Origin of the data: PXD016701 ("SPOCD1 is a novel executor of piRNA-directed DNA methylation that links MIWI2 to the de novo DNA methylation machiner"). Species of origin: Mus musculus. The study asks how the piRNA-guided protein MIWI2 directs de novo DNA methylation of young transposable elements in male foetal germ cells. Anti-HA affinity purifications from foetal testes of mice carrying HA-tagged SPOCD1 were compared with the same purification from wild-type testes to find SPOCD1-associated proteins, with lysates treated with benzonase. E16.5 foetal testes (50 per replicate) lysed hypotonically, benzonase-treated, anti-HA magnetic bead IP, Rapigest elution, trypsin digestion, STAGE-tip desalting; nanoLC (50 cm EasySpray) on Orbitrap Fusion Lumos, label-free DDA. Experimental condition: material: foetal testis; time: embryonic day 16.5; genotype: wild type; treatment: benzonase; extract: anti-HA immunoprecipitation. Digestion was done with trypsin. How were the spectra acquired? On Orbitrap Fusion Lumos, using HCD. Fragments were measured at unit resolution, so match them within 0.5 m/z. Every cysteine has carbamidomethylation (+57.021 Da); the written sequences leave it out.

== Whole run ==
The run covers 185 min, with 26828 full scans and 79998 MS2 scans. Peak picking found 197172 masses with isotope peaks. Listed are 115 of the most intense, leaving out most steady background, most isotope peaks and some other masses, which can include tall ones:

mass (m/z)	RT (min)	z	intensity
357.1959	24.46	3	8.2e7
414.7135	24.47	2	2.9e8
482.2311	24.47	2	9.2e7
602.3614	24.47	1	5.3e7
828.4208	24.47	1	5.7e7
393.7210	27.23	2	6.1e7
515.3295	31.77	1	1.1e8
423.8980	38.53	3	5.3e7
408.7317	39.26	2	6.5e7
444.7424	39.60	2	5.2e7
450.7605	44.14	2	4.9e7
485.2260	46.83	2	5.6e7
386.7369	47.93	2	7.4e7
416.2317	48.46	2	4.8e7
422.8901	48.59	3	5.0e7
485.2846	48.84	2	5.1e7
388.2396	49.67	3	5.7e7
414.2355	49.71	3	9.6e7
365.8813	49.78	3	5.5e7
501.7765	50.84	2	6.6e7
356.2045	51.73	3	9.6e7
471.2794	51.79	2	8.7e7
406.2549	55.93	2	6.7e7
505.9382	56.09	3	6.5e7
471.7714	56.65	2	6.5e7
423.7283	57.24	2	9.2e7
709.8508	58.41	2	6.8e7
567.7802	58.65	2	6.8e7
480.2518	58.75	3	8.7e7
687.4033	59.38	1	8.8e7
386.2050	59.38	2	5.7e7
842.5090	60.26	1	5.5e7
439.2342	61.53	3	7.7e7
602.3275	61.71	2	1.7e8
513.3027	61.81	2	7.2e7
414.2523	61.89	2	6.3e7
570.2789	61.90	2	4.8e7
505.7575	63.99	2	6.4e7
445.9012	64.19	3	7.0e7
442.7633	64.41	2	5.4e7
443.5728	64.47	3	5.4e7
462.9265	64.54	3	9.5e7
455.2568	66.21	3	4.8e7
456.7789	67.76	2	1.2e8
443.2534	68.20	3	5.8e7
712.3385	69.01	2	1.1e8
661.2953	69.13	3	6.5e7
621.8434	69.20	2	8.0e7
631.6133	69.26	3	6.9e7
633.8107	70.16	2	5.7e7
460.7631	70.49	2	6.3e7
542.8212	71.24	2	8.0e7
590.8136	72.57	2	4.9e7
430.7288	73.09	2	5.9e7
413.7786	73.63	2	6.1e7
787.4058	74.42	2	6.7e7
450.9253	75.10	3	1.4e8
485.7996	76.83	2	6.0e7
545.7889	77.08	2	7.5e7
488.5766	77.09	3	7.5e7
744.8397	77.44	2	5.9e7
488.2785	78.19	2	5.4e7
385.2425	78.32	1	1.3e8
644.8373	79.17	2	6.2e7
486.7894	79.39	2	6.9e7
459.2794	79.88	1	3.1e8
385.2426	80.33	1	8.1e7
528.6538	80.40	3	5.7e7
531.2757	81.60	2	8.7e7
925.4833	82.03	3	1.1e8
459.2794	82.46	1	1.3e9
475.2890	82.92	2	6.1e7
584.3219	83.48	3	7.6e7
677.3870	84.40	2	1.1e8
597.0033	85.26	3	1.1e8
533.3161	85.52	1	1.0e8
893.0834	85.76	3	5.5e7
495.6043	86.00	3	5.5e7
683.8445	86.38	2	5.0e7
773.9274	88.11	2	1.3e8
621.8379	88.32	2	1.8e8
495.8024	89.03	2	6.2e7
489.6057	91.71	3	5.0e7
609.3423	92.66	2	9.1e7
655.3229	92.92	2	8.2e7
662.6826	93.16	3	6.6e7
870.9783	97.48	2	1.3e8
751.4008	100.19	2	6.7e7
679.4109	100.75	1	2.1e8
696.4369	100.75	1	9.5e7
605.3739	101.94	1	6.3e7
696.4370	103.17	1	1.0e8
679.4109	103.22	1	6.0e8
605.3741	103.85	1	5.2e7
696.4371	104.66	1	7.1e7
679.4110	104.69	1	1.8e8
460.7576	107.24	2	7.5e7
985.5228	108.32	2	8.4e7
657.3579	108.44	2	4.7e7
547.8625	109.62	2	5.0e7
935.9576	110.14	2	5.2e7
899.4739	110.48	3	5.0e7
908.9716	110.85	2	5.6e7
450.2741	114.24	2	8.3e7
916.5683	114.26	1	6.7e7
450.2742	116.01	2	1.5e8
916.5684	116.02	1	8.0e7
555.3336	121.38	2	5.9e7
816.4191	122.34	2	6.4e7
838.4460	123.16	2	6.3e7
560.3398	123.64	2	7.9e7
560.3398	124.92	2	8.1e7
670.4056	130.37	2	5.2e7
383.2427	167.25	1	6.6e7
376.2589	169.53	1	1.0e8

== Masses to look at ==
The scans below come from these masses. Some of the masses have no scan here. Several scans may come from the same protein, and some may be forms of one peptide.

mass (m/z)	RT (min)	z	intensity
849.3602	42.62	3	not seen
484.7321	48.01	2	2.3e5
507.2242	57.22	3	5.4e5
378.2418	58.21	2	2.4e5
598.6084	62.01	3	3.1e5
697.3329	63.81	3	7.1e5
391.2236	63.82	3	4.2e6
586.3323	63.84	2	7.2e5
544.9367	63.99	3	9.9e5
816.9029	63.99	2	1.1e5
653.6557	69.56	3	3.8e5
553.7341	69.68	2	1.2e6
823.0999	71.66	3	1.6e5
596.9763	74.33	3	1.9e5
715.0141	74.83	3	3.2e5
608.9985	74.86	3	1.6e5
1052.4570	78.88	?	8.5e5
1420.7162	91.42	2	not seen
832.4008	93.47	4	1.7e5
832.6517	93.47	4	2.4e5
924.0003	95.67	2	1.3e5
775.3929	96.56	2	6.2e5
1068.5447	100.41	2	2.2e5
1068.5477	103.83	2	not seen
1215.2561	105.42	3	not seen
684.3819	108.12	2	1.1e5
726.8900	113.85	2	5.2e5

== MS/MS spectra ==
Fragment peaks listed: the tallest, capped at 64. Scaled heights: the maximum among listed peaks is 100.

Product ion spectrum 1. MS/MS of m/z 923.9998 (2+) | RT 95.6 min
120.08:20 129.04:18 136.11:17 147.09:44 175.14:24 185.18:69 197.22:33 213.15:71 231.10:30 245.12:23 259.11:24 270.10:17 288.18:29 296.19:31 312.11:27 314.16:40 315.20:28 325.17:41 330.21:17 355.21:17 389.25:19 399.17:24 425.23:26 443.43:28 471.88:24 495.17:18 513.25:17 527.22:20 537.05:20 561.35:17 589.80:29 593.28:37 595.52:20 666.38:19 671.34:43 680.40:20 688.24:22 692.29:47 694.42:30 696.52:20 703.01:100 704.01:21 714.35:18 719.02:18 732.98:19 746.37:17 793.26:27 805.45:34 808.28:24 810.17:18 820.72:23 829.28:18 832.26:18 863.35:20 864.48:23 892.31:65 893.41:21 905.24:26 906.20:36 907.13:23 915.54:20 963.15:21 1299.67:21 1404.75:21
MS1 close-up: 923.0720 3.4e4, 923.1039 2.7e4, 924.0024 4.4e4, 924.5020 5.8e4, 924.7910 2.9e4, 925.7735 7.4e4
Sequence: VLTEPVQSTSLVGM[Oxidation]LTR
Est. probability: 0.99
Protein: Protein phosphatase 1 regulatory subunit 21 (Ppp1r21, Q3TDD9)
Marked peaks: y(1) (175.14), a(2) (185.18), b(2) (213.15), y(2)-NH3 (259.11), b(3)-H2O (296.19), b(3) (314.16), y(3) (389.25), b(4)-H2O (425.23), y(5) (593.28), y(6) (692.29), y(13)^2 (703.01), y(7) (805.45), y(8) (892.31), y(8) isotope (893.41), y(13) (1404.75)

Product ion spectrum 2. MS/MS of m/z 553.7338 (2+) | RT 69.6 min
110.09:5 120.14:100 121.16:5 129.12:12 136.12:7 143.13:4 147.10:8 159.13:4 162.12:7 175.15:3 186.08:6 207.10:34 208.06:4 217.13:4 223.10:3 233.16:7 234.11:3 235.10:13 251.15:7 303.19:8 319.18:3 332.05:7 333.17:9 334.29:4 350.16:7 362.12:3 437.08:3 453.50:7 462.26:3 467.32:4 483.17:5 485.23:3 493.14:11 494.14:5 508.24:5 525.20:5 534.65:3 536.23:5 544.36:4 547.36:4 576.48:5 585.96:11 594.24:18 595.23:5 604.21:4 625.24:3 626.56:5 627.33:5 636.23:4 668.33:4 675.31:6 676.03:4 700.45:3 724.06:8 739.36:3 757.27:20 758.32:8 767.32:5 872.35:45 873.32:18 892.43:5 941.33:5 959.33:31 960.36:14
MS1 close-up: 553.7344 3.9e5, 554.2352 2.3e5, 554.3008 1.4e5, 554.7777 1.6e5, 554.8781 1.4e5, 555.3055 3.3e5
Sequence: FSDYTCWK
Est. probability: 0.99
Protein: F-box/WD repeat-containing protein 8 (Fbxw8, Q8BIA4)
Marked peaks: y(1)-H2O (129.12), imm(Y) (136.12), y(1) (147.10), imm(W) (159.13), a(2) (207.10), b(2)-H2O (217.13), b(2) (235.10), b(3)-H2O (332.05), y(2) (333.17), b(3) (350.16), a(4) (485.23), y(3) (493.14), y(4) (594.24), y(4) isotope (595.23), y(5)-H2O (739.36), y(5) (757.27), y(5) isotope (758.32), y(6) (872.35), y(6) isotope (873.32), y(7)-H2O (941.33), y(7) (959.33), b(7) (960.36)

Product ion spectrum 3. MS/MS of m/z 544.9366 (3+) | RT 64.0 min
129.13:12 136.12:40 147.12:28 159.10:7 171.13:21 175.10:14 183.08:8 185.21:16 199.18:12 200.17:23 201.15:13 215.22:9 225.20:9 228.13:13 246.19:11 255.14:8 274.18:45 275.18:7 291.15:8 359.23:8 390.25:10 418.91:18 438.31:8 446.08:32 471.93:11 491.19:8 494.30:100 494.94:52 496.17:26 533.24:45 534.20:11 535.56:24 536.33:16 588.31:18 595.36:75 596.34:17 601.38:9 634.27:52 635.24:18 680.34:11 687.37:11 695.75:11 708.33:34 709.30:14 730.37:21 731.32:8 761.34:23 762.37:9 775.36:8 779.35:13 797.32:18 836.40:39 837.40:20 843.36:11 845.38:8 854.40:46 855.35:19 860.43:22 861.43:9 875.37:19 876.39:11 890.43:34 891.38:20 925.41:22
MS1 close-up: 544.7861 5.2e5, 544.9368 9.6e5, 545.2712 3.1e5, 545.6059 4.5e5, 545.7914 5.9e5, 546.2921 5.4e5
Sequence: SHDGVVIAGYTSGDVR
Est. probability: 0.99
Protein: F-box/WD repeat-containing protein 8 (Fbxw8, Q8BIA4)
Marked peaks: imm(Y) (136.12), y(1) (175.10), b(4)^2 (199.18), b(2) (225.20), y(2) (274.18), b(8)^2 (390.25), b(9)^2 or y(8)-H2O^2 (418.91), y(4) (446.08), b(10)-H2O^2 (491.19), y(5) (533.24), y(5) isotope (534.20), b(6) (595.36), b(6) isotope (596.34), y(6) (634.27), y(6) isotope (635.24), b(14)^2 or a(7) (680.34), b(7) (708.33), b(7) isotope (709.30), b(8)-H2O (761.34), b(8)-H2O isotope (762.37), b(8) (779.35), y(7) (797.32), b(9) (836.40), b(9) isotope (837.40), y(8) (854.40), y(8) isotope (855.35), y(9) (925.41)

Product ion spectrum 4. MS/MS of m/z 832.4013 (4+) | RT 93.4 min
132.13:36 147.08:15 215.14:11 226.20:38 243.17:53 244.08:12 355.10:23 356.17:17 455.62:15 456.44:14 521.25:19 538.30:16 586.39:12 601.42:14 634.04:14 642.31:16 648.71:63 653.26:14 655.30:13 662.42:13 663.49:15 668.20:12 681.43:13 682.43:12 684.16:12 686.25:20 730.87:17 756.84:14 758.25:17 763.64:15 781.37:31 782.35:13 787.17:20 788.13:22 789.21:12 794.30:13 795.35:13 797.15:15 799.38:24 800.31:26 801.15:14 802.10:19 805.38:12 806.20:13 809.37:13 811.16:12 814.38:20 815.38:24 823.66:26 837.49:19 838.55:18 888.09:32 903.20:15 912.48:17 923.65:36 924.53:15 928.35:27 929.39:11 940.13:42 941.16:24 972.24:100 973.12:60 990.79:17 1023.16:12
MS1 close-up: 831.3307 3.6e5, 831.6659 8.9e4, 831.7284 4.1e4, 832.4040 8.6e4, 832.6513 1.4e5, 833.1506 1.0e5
Sequence: NQPGSTLTEILETPATGQQELEHAKDM[Oxidation]ESR
Est. probability: 0.90
Protein: Ras GTPase-activating-like protein IQGAP2 (Iqgap2, Q3UQ44)
Marked peaks: a(2) (215.14), b(2) (243.17), y(4)-NH3 or b(10)^2 (521.25), y(4) (538.30), y(17)^3 (648.71), y(5) (653.26), y(6) (781.37), y(6) isotope (782.35), b(8) (799.38), y(15)^2 (888.09), y(16)^2 (923.65), b(9) (928.35), b(9) isotope (929.39), y(17)^2 (972.24)

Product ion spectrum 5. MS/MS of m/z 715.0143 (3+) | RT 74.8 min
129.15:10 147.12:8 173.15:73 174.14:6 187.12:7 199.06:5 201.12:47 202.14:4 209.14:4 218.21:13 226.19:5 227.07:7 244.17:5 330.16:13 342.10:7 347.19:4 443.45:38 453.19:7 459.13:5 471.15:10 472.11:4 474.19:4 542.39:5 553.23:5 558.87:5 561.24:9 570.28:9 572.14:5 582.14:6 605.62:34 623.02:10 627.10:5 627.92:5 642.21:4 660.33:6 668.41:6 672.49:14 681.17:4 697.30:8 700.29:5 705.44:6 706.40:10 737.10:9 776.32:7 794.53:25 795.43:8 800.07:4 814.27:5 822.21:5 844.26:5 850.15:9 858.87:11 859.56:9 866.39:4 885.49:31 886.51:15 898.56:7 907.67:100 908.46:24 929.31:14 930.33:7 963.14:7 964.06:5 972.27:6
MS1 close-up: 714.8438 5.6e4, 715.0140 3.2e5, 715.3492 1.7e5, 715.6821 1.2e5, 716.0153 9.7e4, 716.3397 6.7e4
Sequence: SLEPEDEVEDDPKVTLEAK
Est. probability: 0.99
Protein: T-box transcription factor TBX2 (Tbx2, Q60707)
Marked peaks: y(1)-H2O (129.15), y(1) (147.12), a(2) (173.15), b(2) (201.12), y(2) (218.21), b(3) (330.16), y(3) (347.19), y(8)^2 (443.45), y(5) (561.24), y(16)^3 (605.62), y(11)^2 (623.02), y(6) (660.33), y(12)^2 (672.49), y(13)^2 (737.10), y(14)^2 (794.53), y(15)-H2O^2 (850.15), y(15)^2 (858.87), y(8) (885.49), y(8) isotope (886.51), y(16)^2 (907.67)

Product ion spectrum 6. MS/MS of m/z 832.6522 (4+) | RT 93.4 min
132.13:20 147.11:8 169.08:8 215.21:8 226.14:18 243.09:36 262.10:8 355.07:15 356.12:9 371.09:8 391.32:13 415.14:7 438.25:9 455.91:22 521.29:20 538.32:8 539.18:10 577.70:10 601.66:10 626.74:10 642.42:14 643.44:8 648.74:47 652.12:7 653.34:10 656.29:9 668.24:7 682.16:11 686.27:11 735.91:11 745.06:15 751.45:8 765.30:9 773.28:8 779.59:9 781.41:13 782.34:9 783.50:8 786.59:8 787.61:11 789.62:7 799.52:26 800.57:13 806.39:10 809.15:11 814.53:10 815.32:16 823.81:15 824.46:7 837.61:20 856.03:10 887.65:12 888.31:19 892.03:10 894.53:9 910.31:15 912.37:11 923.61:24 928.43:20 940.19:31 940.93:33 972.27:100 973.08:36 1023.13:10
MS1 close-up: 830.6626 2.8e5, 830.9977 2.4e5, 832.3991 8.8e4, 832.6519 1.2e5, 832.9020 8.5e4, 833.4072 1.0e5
Sequence: NQPGSTLTEILETPATGQQELEHAKDM[Oxidation]ESR isolated at M+1
Est. probability: 0.95
Protein: Ras GTPase-activating-like protein IQGAP2 (Iqgap2, Q3UQ44)
Marked peaks: a(2) (215.21), b(2)-NH3 (226.14), b(2) (243.09), y(2) (262.10), y(3) (391.32), y(4)-NH3 or b(10)^2 (521.29), y(4) (538.32), y(17)^3 (648.74), y(5) (653.34), y(12)^2 (745.06), y(6) (781.41), b(8) (799.52), b(8) isotope (800.57), y(13)^2 (809.15), y(14)^2 or y(22)-H2O^3 (837.61), b(17)^2 (856.03), y(15)^2 (888.31), y(16)^2 (923.61), b(9) (928.43), y(17)^2 (972.27)

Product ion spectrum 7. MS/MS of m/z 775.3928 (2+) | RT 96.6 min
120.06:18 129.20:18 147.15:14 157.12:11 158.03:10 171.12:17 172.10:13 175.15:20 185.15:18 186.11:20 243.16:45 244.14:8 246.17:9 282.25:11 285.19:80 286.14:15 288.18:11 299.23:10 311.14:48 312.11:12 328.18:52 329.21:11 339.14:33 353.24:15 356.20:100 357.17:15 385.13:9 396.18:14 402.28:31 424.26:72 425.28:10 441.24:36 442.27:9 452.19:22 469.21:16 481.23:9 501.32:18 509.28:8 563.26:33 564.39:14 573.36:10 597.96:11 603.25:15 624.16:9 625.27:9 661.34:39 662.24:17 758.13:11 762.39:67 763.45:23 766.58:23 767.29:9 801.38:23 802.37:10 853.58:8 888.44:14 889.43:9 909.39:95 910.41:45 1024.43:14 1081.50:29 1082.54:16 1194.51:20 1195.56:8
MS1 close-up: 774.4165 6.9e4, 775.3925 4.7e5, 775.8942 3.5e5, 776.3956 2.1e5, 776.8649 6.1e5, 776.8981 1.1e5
Sequence: LGNALGDFTCVNIR
Est. probability: 0.99
Protein: F-box/WD repeat-containing protein 8 (Fbxw8, Q8BIA4)
Marked peaks: imm(F) (120.06), y(1)-H2O (157.12), b(2) (171.12), y(1) (175.15), b(3) (285.19), y(2) (288.18), a(4) (328.18), b(4)-NH3 (339.14), b(4) (356.20), b(4) isotope (357.17), y(3) (402.28), a(5) (441.24), b(5)-NH3 (452.19), b(5) (469.21), y(4) (501.32), b(6)-NH3 (509.28), y(10)^2 (597.96), y(5) (661.34), y(5) isotope (662.24), y(6) (762.39), y(6) isotope (763.45), parent-H2O^2 (766.58), y(7) (909.39), y(7) isotope (910.41), y(8) (1024.43), y(9) (1081.50), y(9) isotope (1082.54), y(10) (1194.51), y(10) isotope (1195.56)

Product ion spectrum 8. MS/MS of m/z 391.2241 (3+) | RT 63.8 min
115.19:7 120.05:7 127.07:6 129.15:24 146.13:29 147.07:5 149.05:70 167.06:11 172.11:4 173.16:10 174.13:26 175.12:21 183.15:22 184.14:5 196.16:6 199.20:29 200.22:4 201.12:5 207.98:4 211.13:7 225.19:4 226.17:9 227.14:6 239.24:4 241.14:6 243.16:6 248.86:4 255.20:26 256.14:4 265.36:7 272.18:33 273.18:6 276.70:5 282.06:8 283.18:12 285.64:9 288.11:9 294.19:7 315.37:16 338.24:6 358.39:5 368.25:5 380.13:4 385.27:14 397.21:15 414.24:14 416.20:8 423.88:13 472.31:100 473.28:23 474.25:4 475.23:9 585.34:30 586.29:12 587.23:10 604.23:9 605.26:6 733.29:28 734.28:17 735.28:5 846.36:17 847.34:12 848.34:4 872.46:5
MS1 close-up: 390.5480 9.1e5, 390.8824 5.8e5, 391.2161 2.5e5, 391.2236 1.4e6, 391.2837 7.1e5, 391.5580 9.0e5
Sequence: DLLNELEVVK
Est. probability: 0.99
Protein: Filamin-A-interacting protein 1 (Filip1, Q9CS72)
Marked peaks: y(1)-H2O (129.15), y(3)^2 (173.16), a(2) (201.12), b(2)-H2O (211.13), y(5)^2 (294.19), parent-H2O^3 (385.27), b(7)^2 (414.24), y(7)^2 (416.20), y(8)^2 (472.31), b(5) (585.34), b(5) isotope (586.29)

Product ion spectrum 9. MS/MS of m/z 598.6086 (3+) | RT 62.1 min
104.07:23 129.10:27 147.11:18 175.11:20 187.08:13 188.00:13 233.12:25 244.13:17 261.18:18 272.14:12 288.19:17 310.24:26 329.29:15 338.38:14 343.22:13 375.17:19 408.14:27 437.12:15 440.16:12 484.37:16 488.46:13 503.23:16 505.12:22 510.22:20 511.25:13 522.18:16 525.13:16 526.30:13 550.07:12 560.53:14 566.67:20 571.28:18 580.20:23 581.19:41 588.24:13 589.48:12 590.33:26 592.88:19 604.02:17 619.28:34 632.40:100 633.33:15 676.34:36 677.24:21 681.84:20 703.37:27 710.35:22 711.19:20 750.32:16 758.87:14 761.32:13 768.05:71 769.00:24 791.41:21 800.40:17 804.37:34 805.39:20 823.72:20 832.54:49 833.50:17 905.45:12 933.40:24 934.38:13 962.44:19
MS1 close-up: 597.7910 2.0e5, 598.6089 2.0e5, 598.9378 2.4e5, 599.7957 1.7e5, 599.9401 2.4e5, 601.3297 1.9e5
Sequence: CSKEPTEGGGDGPFSLR
Est. probability: 0.99
Protein: T-box transcription factor TBX2 (Tbx2, Q60707)
Marked peaks: y(1) (175.11), y(2) (288.19), y(3) (375.17), b(4) (505.12), y(4) (522.18), parent-H2O^3 (592.88), y(5) (619.28), y(6) (676.34), y(6) isotope (677.24), b(6) (703.37), y(7) (791.41), a(7) (804.37), b(7) (832.54), b(7) isotope (833.50), y(9) (905.45), y(10) (962.44)

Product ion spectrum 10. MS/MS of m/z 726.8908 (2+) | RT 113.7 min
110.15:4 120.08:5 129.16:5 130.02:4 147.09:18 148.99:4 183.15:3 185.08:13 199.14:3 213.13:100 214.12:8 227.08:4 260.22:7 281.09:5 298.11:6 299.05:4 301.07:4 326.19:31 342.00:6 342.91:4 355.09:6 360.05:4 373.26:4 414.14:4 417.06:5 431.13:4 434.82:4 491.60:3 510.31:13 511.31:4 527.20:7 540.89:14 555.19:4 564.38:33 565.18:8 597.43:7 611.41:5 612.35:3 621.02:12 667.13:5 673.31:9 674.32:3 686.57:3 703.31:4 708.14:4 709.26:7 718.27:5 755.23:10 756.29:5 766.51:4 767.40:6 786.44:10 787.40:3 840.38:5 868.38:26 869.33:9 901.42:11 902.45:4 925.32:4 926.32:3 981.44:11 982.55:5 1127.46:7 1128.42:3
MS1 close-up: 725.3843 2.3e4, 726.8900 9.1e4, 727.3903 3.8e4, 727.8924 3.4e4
Sequence: unidentified

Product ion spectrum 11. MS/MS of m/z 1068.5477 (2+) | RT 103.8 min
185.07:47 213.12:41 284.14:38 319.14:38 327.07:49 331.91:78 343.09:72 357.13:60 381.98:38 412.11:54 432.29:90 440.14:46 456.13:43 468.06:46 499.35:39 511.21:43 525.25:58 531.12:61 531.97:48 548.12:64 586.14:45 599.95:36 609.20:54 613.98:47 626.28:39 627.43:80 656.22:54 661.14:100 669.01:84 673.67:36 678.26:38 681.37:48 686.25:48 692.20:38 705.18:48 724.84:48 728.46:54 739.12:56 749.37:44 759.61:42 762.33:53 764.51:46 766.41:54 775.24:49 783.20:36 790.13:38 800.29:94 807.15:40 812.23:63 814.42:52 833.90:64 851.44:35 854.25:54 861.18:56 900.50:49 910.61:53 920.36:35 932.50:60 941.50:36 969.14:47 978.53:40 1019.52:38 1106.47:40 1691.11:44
Sequence: LVTTNDCILSSAVTLTN[Deamidated]GAGK
Est. probability: 0.85
Protein: Protein phosphatase 1 regulatory subunit 21 (Ppp1r21, Q3TDD9)
Marked peaks: a(2) (185.07), b(2) (213.12), y(4) (331.91), b(5)-H2O (511.21), y(6) (548.12), y(7) (661.14), y(8) (762.33), y(9) (861.18), y(10) (932.50), y(11) (1019.52), y(12) (1106.47)

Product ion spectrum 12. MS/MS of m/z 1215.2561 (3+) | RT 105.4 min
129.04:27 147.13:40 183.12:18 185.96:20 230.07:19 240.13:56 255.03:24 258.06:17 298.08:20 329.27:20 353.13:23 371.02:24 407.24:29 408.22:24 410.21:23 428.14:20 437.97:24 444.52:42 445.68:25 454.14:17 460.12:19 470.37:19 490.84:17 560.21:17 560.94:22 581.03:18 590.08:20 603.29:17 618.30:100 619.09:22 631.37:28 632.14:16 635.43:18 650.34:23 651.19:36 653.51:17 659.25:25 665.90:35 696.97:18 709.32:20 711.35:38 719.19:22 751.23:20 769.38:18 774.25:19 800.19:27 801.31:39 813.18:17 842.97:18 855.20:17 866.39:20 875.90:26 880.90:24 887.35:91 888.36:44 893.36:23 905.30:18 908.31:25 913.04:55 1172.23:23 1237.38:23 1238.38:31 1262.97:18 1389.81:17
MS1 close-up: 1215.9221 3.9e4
Sequence: ASVLGLGDGEEAAPPLRSDPEGGDSPLPAPGDPLTCK isolated at M+1
Est. probability: 0.90
Protein: Zinc finger protein 687 (Znf687, Q9D2D7)
Marked peaks: y(1)-H2O (129.04), y(1) (147.13), a(3) (230.07), b(3)-H2O (240.13), b(3) (258.06), b(4)-H2O (353.13), b(4) (371.02), b(5)-H2O (410.21), b(5) (428.14), y(8)^2 (444.52), y(5) (618.30), y(8) (887.35), y(8) isotope (888.36), y(24)^2 (1237.38), b(26)^2 (1238.38)

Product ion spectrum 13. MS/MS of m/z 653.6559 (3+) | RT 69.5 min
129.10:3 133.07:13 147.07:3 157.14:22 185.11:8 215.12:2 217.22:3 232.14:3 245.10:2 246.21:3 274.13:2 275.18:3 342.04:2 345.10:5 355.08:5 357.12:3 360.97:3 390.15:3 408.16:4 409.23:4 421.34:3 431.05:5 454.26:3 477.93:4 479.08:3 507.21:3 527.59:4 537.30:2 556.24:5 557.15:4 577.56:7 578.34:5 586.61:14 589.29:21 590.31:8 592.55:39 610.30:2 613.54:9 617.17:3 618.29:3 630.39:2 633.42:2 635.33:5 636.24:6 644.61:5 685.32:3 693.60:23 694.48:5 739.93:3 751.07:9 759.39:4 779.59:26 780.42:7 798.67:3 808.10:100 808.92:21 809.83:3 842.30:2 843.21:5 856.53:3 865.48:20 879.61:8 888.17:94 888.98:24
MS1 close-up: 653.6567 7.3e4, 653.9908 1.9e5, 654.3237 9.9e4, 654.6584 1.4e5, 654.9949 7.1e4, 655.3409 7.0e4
Sequence: ALCGGDCATVLREPGGGLR
Est. probability: 0.99
Protein: Family with sequence similarity 98, member C (Fam98c, E9PYD1)
Marked peaks: a(2) or y(1)-H2O (157.14), b(2) (185.11), y(9)^2 (477.93), y(17)-H2O^3 or y(17)-NH3^3 (586.61), y(17)^3 (592.55), y(12)^2 (613.54), y(7) (685.32), y(13)^2 or b(13)-H2O^2 (693.60), y(14)^2 or b(14)^2 (751.07), y(15)^2 or b(15)^2 (779.59), y(16)^2 or b(16)^2 (808.10), y(17)^2 (888.17)

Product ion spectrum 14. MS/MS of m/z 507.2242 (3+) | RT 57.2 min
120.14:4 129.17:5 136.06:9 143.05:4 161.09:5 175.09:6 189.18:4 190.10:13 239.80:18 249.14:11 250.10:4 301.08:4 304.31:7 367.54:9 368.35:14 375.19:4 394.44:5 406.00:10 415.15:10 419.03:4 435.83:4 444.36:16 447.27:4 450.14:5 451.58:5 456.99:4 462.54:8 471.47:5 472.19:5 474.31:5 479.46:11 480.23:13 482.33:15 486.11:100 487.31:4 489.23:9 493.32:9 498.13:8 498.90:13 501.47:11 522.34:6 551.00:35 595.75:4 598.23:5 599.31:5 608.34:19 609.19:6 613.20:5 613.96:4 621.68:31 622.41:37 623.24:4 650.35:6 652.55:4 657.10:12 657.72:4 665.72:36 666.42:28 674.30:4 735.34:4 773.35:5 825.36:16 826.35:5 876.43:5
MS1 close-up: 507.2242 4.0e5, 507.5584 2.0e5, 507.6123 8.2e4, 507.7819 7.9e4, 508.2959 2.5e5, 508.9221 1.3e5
Sequence: [Acetyl]-M[Oxidation]DDHNLEEFRR
Est. probability: 0.99
Protein: F-box/WD repeat-containing protein 8 (Fbxw8, Q8BIA4)
Marked peaks: imm(F) (120.14), y(1) (175.09), b(1) (190.10), y(3)^2 (239.80), y(8)^3 (367.54), y(9)^3 (406.00), y(10)^3 (444.36), y(7)^2 (482.33), parent-H2O^3 (501.47), y(8)^2 (551.00), y(9)^2 (608.34), y(10)^2 (665.72)

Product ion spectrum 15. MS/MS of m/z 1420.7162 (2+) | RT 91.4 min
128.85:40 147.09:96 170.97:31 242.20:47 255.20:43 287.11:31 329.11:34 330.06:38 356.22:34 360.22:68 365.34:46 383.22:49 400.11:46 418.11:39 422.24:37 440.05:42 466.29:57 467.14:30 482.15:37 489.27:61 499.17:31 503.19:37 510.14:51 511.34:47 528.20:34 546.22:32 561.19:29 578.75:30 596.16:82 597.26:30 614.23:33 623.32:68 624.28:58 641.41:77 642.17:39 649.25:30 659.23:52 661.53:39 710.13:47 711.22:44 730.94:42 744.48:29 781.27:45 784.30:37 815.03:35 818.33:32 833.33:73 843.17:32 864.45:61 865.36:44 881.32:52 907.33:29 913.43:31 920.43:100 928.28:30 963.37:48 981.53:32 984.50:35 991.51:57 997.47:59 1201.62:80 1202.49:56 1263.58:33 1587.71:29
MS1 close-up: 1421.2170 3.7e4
Sequence: GTTSAQLPGLAQENATVPIASSQEEAAAK
Est. probability: 0.90
Protein: Protein phosphatase 1 regulatory subunit 21 (Ppp1r21, Q3TDD9)
Marked peaks: y(1) (147.09), b(4)-H2O (329.11), y(4) (360.22), b(5) (418.11), y(5) (489.27), b(6)-H2O (528.20), b(6) (546.22), b(7) (659.23), y(8) (833.33), y(9) (920.43), y(10) (991.51), b(11) (997.47), y(12) (1201.62), y(12) isotope (1202.49)

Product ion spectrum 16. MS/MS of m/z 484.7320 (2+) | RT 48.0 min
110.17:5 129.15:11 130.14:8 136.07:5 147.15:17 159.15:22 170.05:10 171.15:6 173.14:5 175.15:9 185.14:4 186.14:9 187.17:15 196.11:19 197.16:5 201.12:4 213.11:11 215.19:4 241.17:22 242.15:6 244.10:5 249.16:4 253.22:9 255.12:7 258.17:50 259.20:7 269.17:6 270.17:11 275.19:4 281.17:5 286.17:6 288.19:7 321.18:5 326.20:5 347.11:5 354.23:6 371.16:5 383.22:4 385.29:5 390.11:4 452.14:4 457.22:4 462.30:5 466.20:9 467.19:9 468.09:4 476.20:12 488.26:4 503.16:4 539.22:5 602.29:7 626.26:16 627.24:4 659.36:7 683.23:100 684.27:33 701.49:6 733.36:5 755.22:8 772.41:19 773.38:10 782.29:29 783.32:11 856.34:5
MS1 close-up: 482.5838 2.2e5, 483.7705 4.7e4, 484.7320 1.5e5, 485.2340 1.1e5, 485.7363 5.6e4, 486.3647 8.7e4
Sequence: WVGSSNYR
Est. probability: 0.99
Protein: Isoform 2 of CLIP-associating protein 2 (Clasp2, Q8BRT1-5) (or a close relative)
Marked peaks: imm(Y) (136.07), y(1) (175.15), a(2) (258.17), y(4)^2 (270.17), b(2) (286.17), y(2)-NH3 (321.18), y(3) (452.14), y(4) (539.22), y(5) (626.26), y(5) isotope (627.24), y(6) (683.23), y(6) isotope (684.27), y(7) (782.29), y(7) isotope (783.32)

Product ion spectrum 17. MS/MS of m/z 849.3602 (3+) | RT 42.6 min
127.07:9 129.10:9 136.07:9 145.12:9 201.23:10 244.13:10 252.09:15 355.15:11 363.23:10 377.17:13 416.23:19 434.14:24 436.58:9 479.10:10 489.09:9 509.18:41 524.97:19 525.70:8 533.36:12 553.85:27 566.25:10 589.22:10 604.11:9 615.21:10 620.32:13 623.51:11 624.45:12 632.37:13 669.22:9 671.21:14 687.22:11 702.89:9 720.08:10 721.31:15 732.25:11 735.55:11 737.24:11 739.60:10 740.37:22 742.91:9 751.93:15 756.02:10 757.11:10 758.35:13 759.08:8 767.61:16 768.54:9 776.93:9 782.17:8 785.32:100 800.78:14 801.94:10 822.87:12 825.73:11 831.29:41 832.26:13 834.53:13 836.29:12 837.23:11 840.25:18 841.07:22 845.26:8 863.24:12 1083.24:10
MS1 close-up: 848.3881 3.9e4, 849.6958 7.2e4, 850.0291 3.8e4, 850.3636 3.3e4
Sequence: NHEQPEQNEASQASCDTSVGTEK
Est. probability: 0.99
Protein: Inactive serine/threonine-protein kinase TEX14 (Tex14, Q7M6U3)
Marked peaks: y(1)-H2O (129.10), b(2) (252.09), y(3) (377.17), y(4) (434.14), b(4) (509.18), b(9)^2 (553.85), b(5)-NH3 or b(10)^2 (589.22), y(6) (620.32), y(7) (721.31), b(13)^2 (732.25), y(15)^2 (785.32), y(8) (836.29), b(7)-H2O (845.26), b(7) (863.24)

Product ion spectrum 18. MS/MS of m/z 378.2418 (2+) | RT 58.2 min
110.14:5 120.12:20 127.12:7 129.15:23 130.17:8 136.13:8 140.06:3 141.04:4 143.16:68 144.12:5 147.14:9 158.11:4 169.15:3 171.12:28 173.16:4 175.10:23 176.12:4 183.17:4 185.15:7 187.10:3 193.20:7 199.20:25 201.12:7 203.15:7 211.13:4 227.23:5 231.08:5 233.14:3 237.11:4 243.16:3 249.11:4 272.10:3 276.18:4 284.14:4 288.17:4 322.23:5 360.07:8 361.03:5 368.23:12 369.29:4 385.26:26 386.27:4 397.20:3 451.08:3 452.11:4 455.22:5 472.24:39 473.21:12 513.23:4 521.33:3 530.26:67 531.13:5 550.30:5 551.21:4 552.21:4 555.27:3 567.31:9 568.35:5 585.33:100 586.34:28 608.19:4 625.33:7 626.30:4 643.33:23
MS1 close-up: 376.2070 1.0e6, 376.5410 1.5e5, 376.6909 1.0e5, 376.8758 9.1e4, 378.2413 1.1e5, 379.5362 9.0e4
Sequence: AVLSPIR
Est. probability: 0.85
Protein: Family with sequence similarity 98, member C (Fam98c, E9PYD1)
Marked peaks: a(2) (143.16), y(1)-NH3 (158.11), b(2) (171.12), y(1) (175.10), b(3) (284.14), y(2) (288.17), y(3)-NH3 (368.23), y(3) (385.26), y(3) isotope (386.27), y(4)-NH3 (455.22), y(4) (472.24), y(4) isotope (473.21), y(5)-H2O (567.31), y(5) (585.33), y(5) isotope (586.34)

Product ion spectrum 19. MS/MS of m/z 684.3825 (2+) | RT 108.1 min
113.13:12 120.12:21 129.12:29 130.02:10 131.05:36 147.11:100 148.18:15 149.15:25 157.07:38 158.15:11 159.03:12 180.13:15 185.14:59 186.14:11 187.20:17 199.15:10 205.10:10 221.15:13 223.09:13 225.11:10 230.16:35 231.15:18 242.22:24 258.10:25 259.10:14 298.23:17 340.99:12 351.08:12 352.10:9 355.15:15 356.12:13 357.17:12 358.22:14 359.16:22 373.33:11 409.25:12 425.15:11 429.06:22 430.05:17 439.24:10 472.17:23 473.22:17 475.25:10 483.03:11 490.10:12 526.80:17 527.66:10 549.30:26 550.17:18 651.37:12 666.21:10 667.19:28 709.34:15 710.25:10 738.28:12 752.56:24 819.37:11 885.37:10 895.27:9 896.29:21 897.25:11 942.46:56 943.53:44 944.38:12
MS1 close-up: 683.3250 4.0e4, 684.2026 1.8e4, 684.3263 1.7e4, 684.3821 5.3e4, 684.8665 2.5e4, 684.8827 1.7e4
Sequence: AIIQGFSYDLLK
Est. probability: 0.99
Protein: Inactive serine/threonine-protein kinase TEX14 (Tex14, Q7M6U3)
Marked peaks: imm(F) (120.12), y(1)-H2O (129.12), y(1) (147.11), a(2) (157.07), b(2) (185.14), y(2)-H2O (242.22), b(3) (298.23), y(3) (373.33), b(4)-NH3 (409.25), y(5) (651.37), y(6) (738.28), y(7) (885.37), y(8) (942.46)

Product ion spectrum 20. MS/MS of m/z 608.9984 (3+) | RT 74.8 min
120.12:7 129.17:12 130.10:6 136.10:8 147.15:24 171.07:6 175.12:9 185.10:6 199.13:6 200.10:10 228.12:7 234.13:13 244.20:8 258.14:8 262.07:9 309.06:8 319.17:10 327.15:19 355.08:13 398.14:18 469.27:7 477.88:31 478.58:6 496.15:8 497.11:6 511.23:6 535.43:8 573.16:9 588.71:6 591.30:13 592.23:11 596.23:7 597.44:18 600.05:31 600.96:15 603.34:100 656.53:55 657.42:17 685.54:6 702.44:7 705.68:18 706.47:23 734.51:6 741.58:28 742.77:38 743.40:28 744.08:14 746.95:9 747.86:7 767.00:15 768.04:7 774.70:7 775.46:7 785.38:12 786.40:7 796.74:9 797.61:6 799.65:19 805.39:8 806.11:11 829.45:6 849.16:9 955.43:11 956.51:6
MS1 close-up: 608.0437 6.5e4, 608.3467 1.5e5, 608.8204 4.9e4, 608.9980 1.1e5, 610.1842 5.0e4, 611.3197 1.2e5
Sequence: QSQAVIEDARLPLEQK
Est. probability: 0.99
Protein: Ras GTPase-activating-like protein IQGAP2 (Iqgap2, Q3UQ44)
Marked peaks: y(1) (147.15), b(2)-NH3 (199.13), y(8)^3 (319.17), b(3)-NH3 (327.15), b(4)-NH3 (398.14), y(8)^2 (477.88), b(5)-H2O (496.15), y(9)^2 (535.43), b(11)-H2O^2 or y(5)-NH3 (597.44), y(10)^2 (600.05), parent-H2O^3 (603.34), y(11)^2 (656.53), b(13)-H2O^2 (702.44), y(13)^2 (741.58), b(14)-H2O^2 (767.00), y(14)^2 (805.39), y(15)^2 (849.16)

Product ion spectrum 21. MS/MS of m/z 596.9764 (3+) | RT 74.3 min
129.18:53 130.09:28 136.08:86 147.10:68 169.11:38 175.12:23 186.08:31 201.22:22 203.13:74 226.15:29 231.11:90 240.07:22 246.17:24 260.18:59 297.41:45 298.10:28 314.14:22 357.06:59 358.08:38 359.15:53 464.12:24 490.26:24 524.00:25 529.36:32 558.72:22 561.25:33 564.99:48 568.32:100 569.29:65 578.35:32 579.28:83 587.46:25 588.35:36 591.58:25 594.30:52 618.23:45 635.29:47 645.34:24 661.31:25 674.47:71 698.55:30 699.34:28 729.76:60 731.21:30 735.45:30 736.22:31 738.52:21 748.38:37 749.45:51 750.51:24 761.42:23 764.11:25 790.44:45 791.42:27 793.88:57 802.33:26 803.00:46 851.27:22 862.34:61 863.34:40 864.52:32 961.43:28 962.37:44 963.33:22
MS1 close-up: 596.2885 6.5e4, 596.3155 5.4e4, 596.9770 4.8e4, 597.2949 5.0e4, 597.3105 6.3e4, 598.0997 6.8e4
Sequence: ANQQLEKDLNLM[Oxidation]DIK
Est. probability: 0.99
Protein: Ras GTPase-activating-like protein IQGAP2 (Iqgap2, Q3UQ44)
Marked peaks: y(1) (147.10), b(2) (186.08), y(2) (260.18), b(3) (314.14), b(8)^2 (464.12), y(5) (635.29), y(11)^2 (674.47), y(12)^2 (738.52), y(6) (749.45), y(6) isotope (750.51), y(13)^2 (802.33), y(7) (862.34), y(7) isotope (863.34)

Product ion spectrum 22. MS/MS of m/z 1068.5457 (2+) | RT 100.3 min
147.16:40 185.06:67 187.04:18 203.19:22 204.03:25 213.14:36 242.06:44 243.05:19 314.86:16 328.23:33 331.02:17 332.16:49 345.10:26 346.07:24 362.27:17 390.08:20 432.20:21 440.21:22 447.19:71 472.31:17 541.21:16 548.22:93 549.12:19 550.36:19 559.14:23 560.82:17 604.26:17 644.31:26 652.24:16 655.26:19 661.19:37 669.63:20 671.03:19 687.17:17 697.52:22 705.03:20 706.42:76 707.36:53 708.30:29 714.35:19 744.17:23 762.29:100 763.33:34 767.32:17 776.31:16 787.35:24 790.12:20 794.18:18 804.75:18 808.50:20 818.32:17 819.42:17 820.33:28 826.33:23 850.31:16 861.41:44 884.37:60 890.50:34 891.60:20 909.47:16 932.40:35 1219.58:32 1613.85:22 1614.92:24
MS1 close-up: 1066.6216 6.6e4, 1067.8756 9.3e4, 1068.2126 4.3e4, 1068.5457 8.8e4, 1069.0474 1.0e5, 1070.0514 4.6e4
The same precursor as scan 11, but 3 min earlier. Shared peaks include scan 11's b(2), y(4), y(6), y(7), y(8), y(9) and y(10).
Sequence: LVTTNDCILSSAVTLTN[Deamidated]GAGK
Est. probability: 0.99
Protein: Protein phosphatase 1 regulatory subunit 21 (Ppp1r21, Q3TDD9)
Marked peaks: y(1) (147.16), a(2) (185.06), y(2)-NH3 (187.04), y(2) (204.03), b(2) (213.14), y(4) (332.16), y(5) (447.19), y(6) (548.22), y(6) isotope (549.12), b(6) (644.31), y(7) (661.19), y(8) (762.29), y(8) isotope (763.33), a(7) (776.31), b(7)-NH3 (787.35), y(9) (861.41), y(10) (932.40), y(13) (1219.58)

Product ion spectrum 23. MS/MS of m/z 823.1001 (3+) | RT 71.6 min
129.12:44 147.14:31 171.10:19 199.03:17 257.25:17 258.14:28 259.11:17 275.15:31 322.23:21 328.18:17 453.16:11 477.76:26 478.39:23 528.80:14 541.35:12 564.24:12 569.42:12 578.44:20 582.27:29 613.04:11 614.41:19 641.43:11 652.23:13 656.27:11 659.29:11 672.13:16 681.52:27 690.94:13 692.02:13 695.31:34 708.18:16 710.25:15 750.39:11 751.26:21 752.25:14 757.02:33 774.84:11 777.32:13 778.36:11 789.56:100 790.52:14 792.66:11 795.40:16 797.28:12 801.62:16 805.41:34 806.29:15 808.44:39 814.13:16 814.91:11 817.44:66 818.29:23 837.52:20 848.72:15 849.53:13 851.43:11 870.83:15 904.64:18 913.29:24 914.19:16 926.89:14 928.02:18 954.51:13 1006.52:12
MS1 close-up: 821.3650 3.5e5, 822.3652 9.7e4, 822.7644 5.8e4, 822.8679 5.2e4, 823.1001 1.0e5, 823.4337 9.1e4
Sequence: TPEEGKQSQAVIEDARLPLEQK isolated at M+1
Est. probability: 0.99
Protein: Ras GTPase-activating-like protein IQGAP2 (Iqgap2, Q3UQ44)
Marked peaks: y(1)-H2O (129.12), y(1) (147.14), a(2) (171.10), b(2) (199.03), y(2) (275.15), b(3) (328.18), b(10)^2 (528.80), b(11)^2 (578.44), y(5) (614.41), y(11)^2 (656.27), b(14)^2 or y(20)^3 (757.02), y(21)^3 (789.56), b(15)^2 (792.66), y(14)^2 (805.41), b(16)^2 (870.83), y(16)^2 (913.29), y(8) (954.51)

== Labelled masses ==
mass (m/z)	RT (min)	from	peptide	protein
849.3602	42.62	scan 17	NHEQPEQNEASQASCDTSVGTEK	Tex14
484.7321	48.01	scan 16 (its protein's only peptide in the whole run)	WVGSSNYR	Clasp2 (or a close relative) (rests on one peptide)
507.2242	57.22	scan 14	[Acetyl]-M[Oxidation]DDHNLEEFRR	Fbxw8
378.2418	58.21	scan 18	AVLSPIR	Fam98c
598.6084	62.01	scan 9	CSKEPTEGGGDGPFSLR	Tbx2
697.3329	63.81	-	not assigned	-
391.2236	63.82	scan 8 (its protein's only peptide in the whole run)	DLLNELEVVK	Filip1 (rests on one peptide)
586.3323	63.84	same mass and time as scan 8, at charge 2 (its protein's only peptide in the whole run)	DLLNELEVVK	Filip1 (rests on one peptide)
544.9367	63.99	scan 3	SHDGVVIAGYTSGDVR	Fbxw8
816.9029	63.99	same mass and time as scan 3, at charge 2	SHDGVVIAGYTSGDVR	Fbxw8
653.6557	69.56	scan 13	ALCGGDCATVLREPGGGLR	Fam98c
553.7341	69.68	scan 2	FSDYTCWK	Fbxw8
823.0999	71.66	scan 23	TPEEGKQSQAVIEDARLPLEQK isolated at M+1	Iqgap2
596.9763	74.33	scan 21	ANQQLEKDLNLM[Oxidation]DIK	Iqgap2
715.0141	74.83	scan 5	SLEPEDEVEDDPKVTLEAK	Tbx2
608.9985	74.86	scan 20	QSQAVIEDARLPLEQK	Iqgap2
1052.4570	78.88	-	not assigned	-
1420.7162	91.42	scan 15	GTTSAQLPGLAQENATVPIASSQEEAAAK	Ppp1r21
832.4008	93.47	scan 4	NQPGSTLTEILETPATGQQELEHAKDM[Oxidation]ESR	Iqgap2
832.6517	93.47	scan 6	NQPGSTLTEILETPATGQQELEHAKDM[Oxidation]ESR isolated at M+1	Iqgap2
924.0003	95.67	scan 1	VLTEPVQSTSLVGM[Oxidation]LTR	Ppp1r21
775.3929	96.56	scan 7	LGNALGDFTCVNIR	Fbxw8
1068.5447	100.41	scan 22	LVTTNDCILSSAVTLTN[Deamidated]GAGK	Ppp1r21
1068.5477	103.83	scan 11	LVTTNDCILSSAVTLTN[Deamidated]GAGK	Ppp1r21
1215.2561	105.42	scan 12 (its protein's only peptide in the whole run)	ASVLGLGDGEEAAPPLRSDPEGGDSPLPAPGDPLTCK isolated at M+1	Znf687 (rests on one peptide)
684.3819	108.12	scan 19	AIIQGFSYDLLK	Tex14
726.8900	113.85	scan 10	not assigned	-

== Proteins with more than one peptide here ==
- Scans 1, 11, 15 and 22: 3 peptides of Protein phosphatase 1 regulatory subunit 21 (Ppp1r21, Q3TDD9). These scans cover residues 462-482 and 606-651 of its 780 residues.
- Scans 2, 3, 7 and 14: 4 peptides of F-box/WD repeat-containing protein 8 (Fbxw8, Q8BIA4). These scans cover residues 1-11, 171-178, 218-233 and 428-441 of its 598 residues.
- Scans 4, 6, 20, 21 and 23: 4 peptides of Ras GTPase-activating-like protein IQGAP2 (Iqgap2, Q3UQ44). These scans cover residues 817-831, 1313-1342 and 1349-1370 of its 1575 residues.
- Scans 5 and 9: 2 peptides of T-box transcription factor TBX2 (Tbx2, Q60707). These scans cover residues 94-112 and 404-420 of its 711 residues.
- Scans 13 and 18: 2 peptides of Family with sequence similarity 98, member C (Fam98c, E9PYD1). These scans cover residues 87-105 and 249-255 of its 344 residues.
- Scans 17 and 19: 2 peptides of Inactive serine/threonine-protein kinase TEX14 (Tex14, Q7M6U3). These scans cover residues 153-164 and 1032-1054 of its 1450 residues.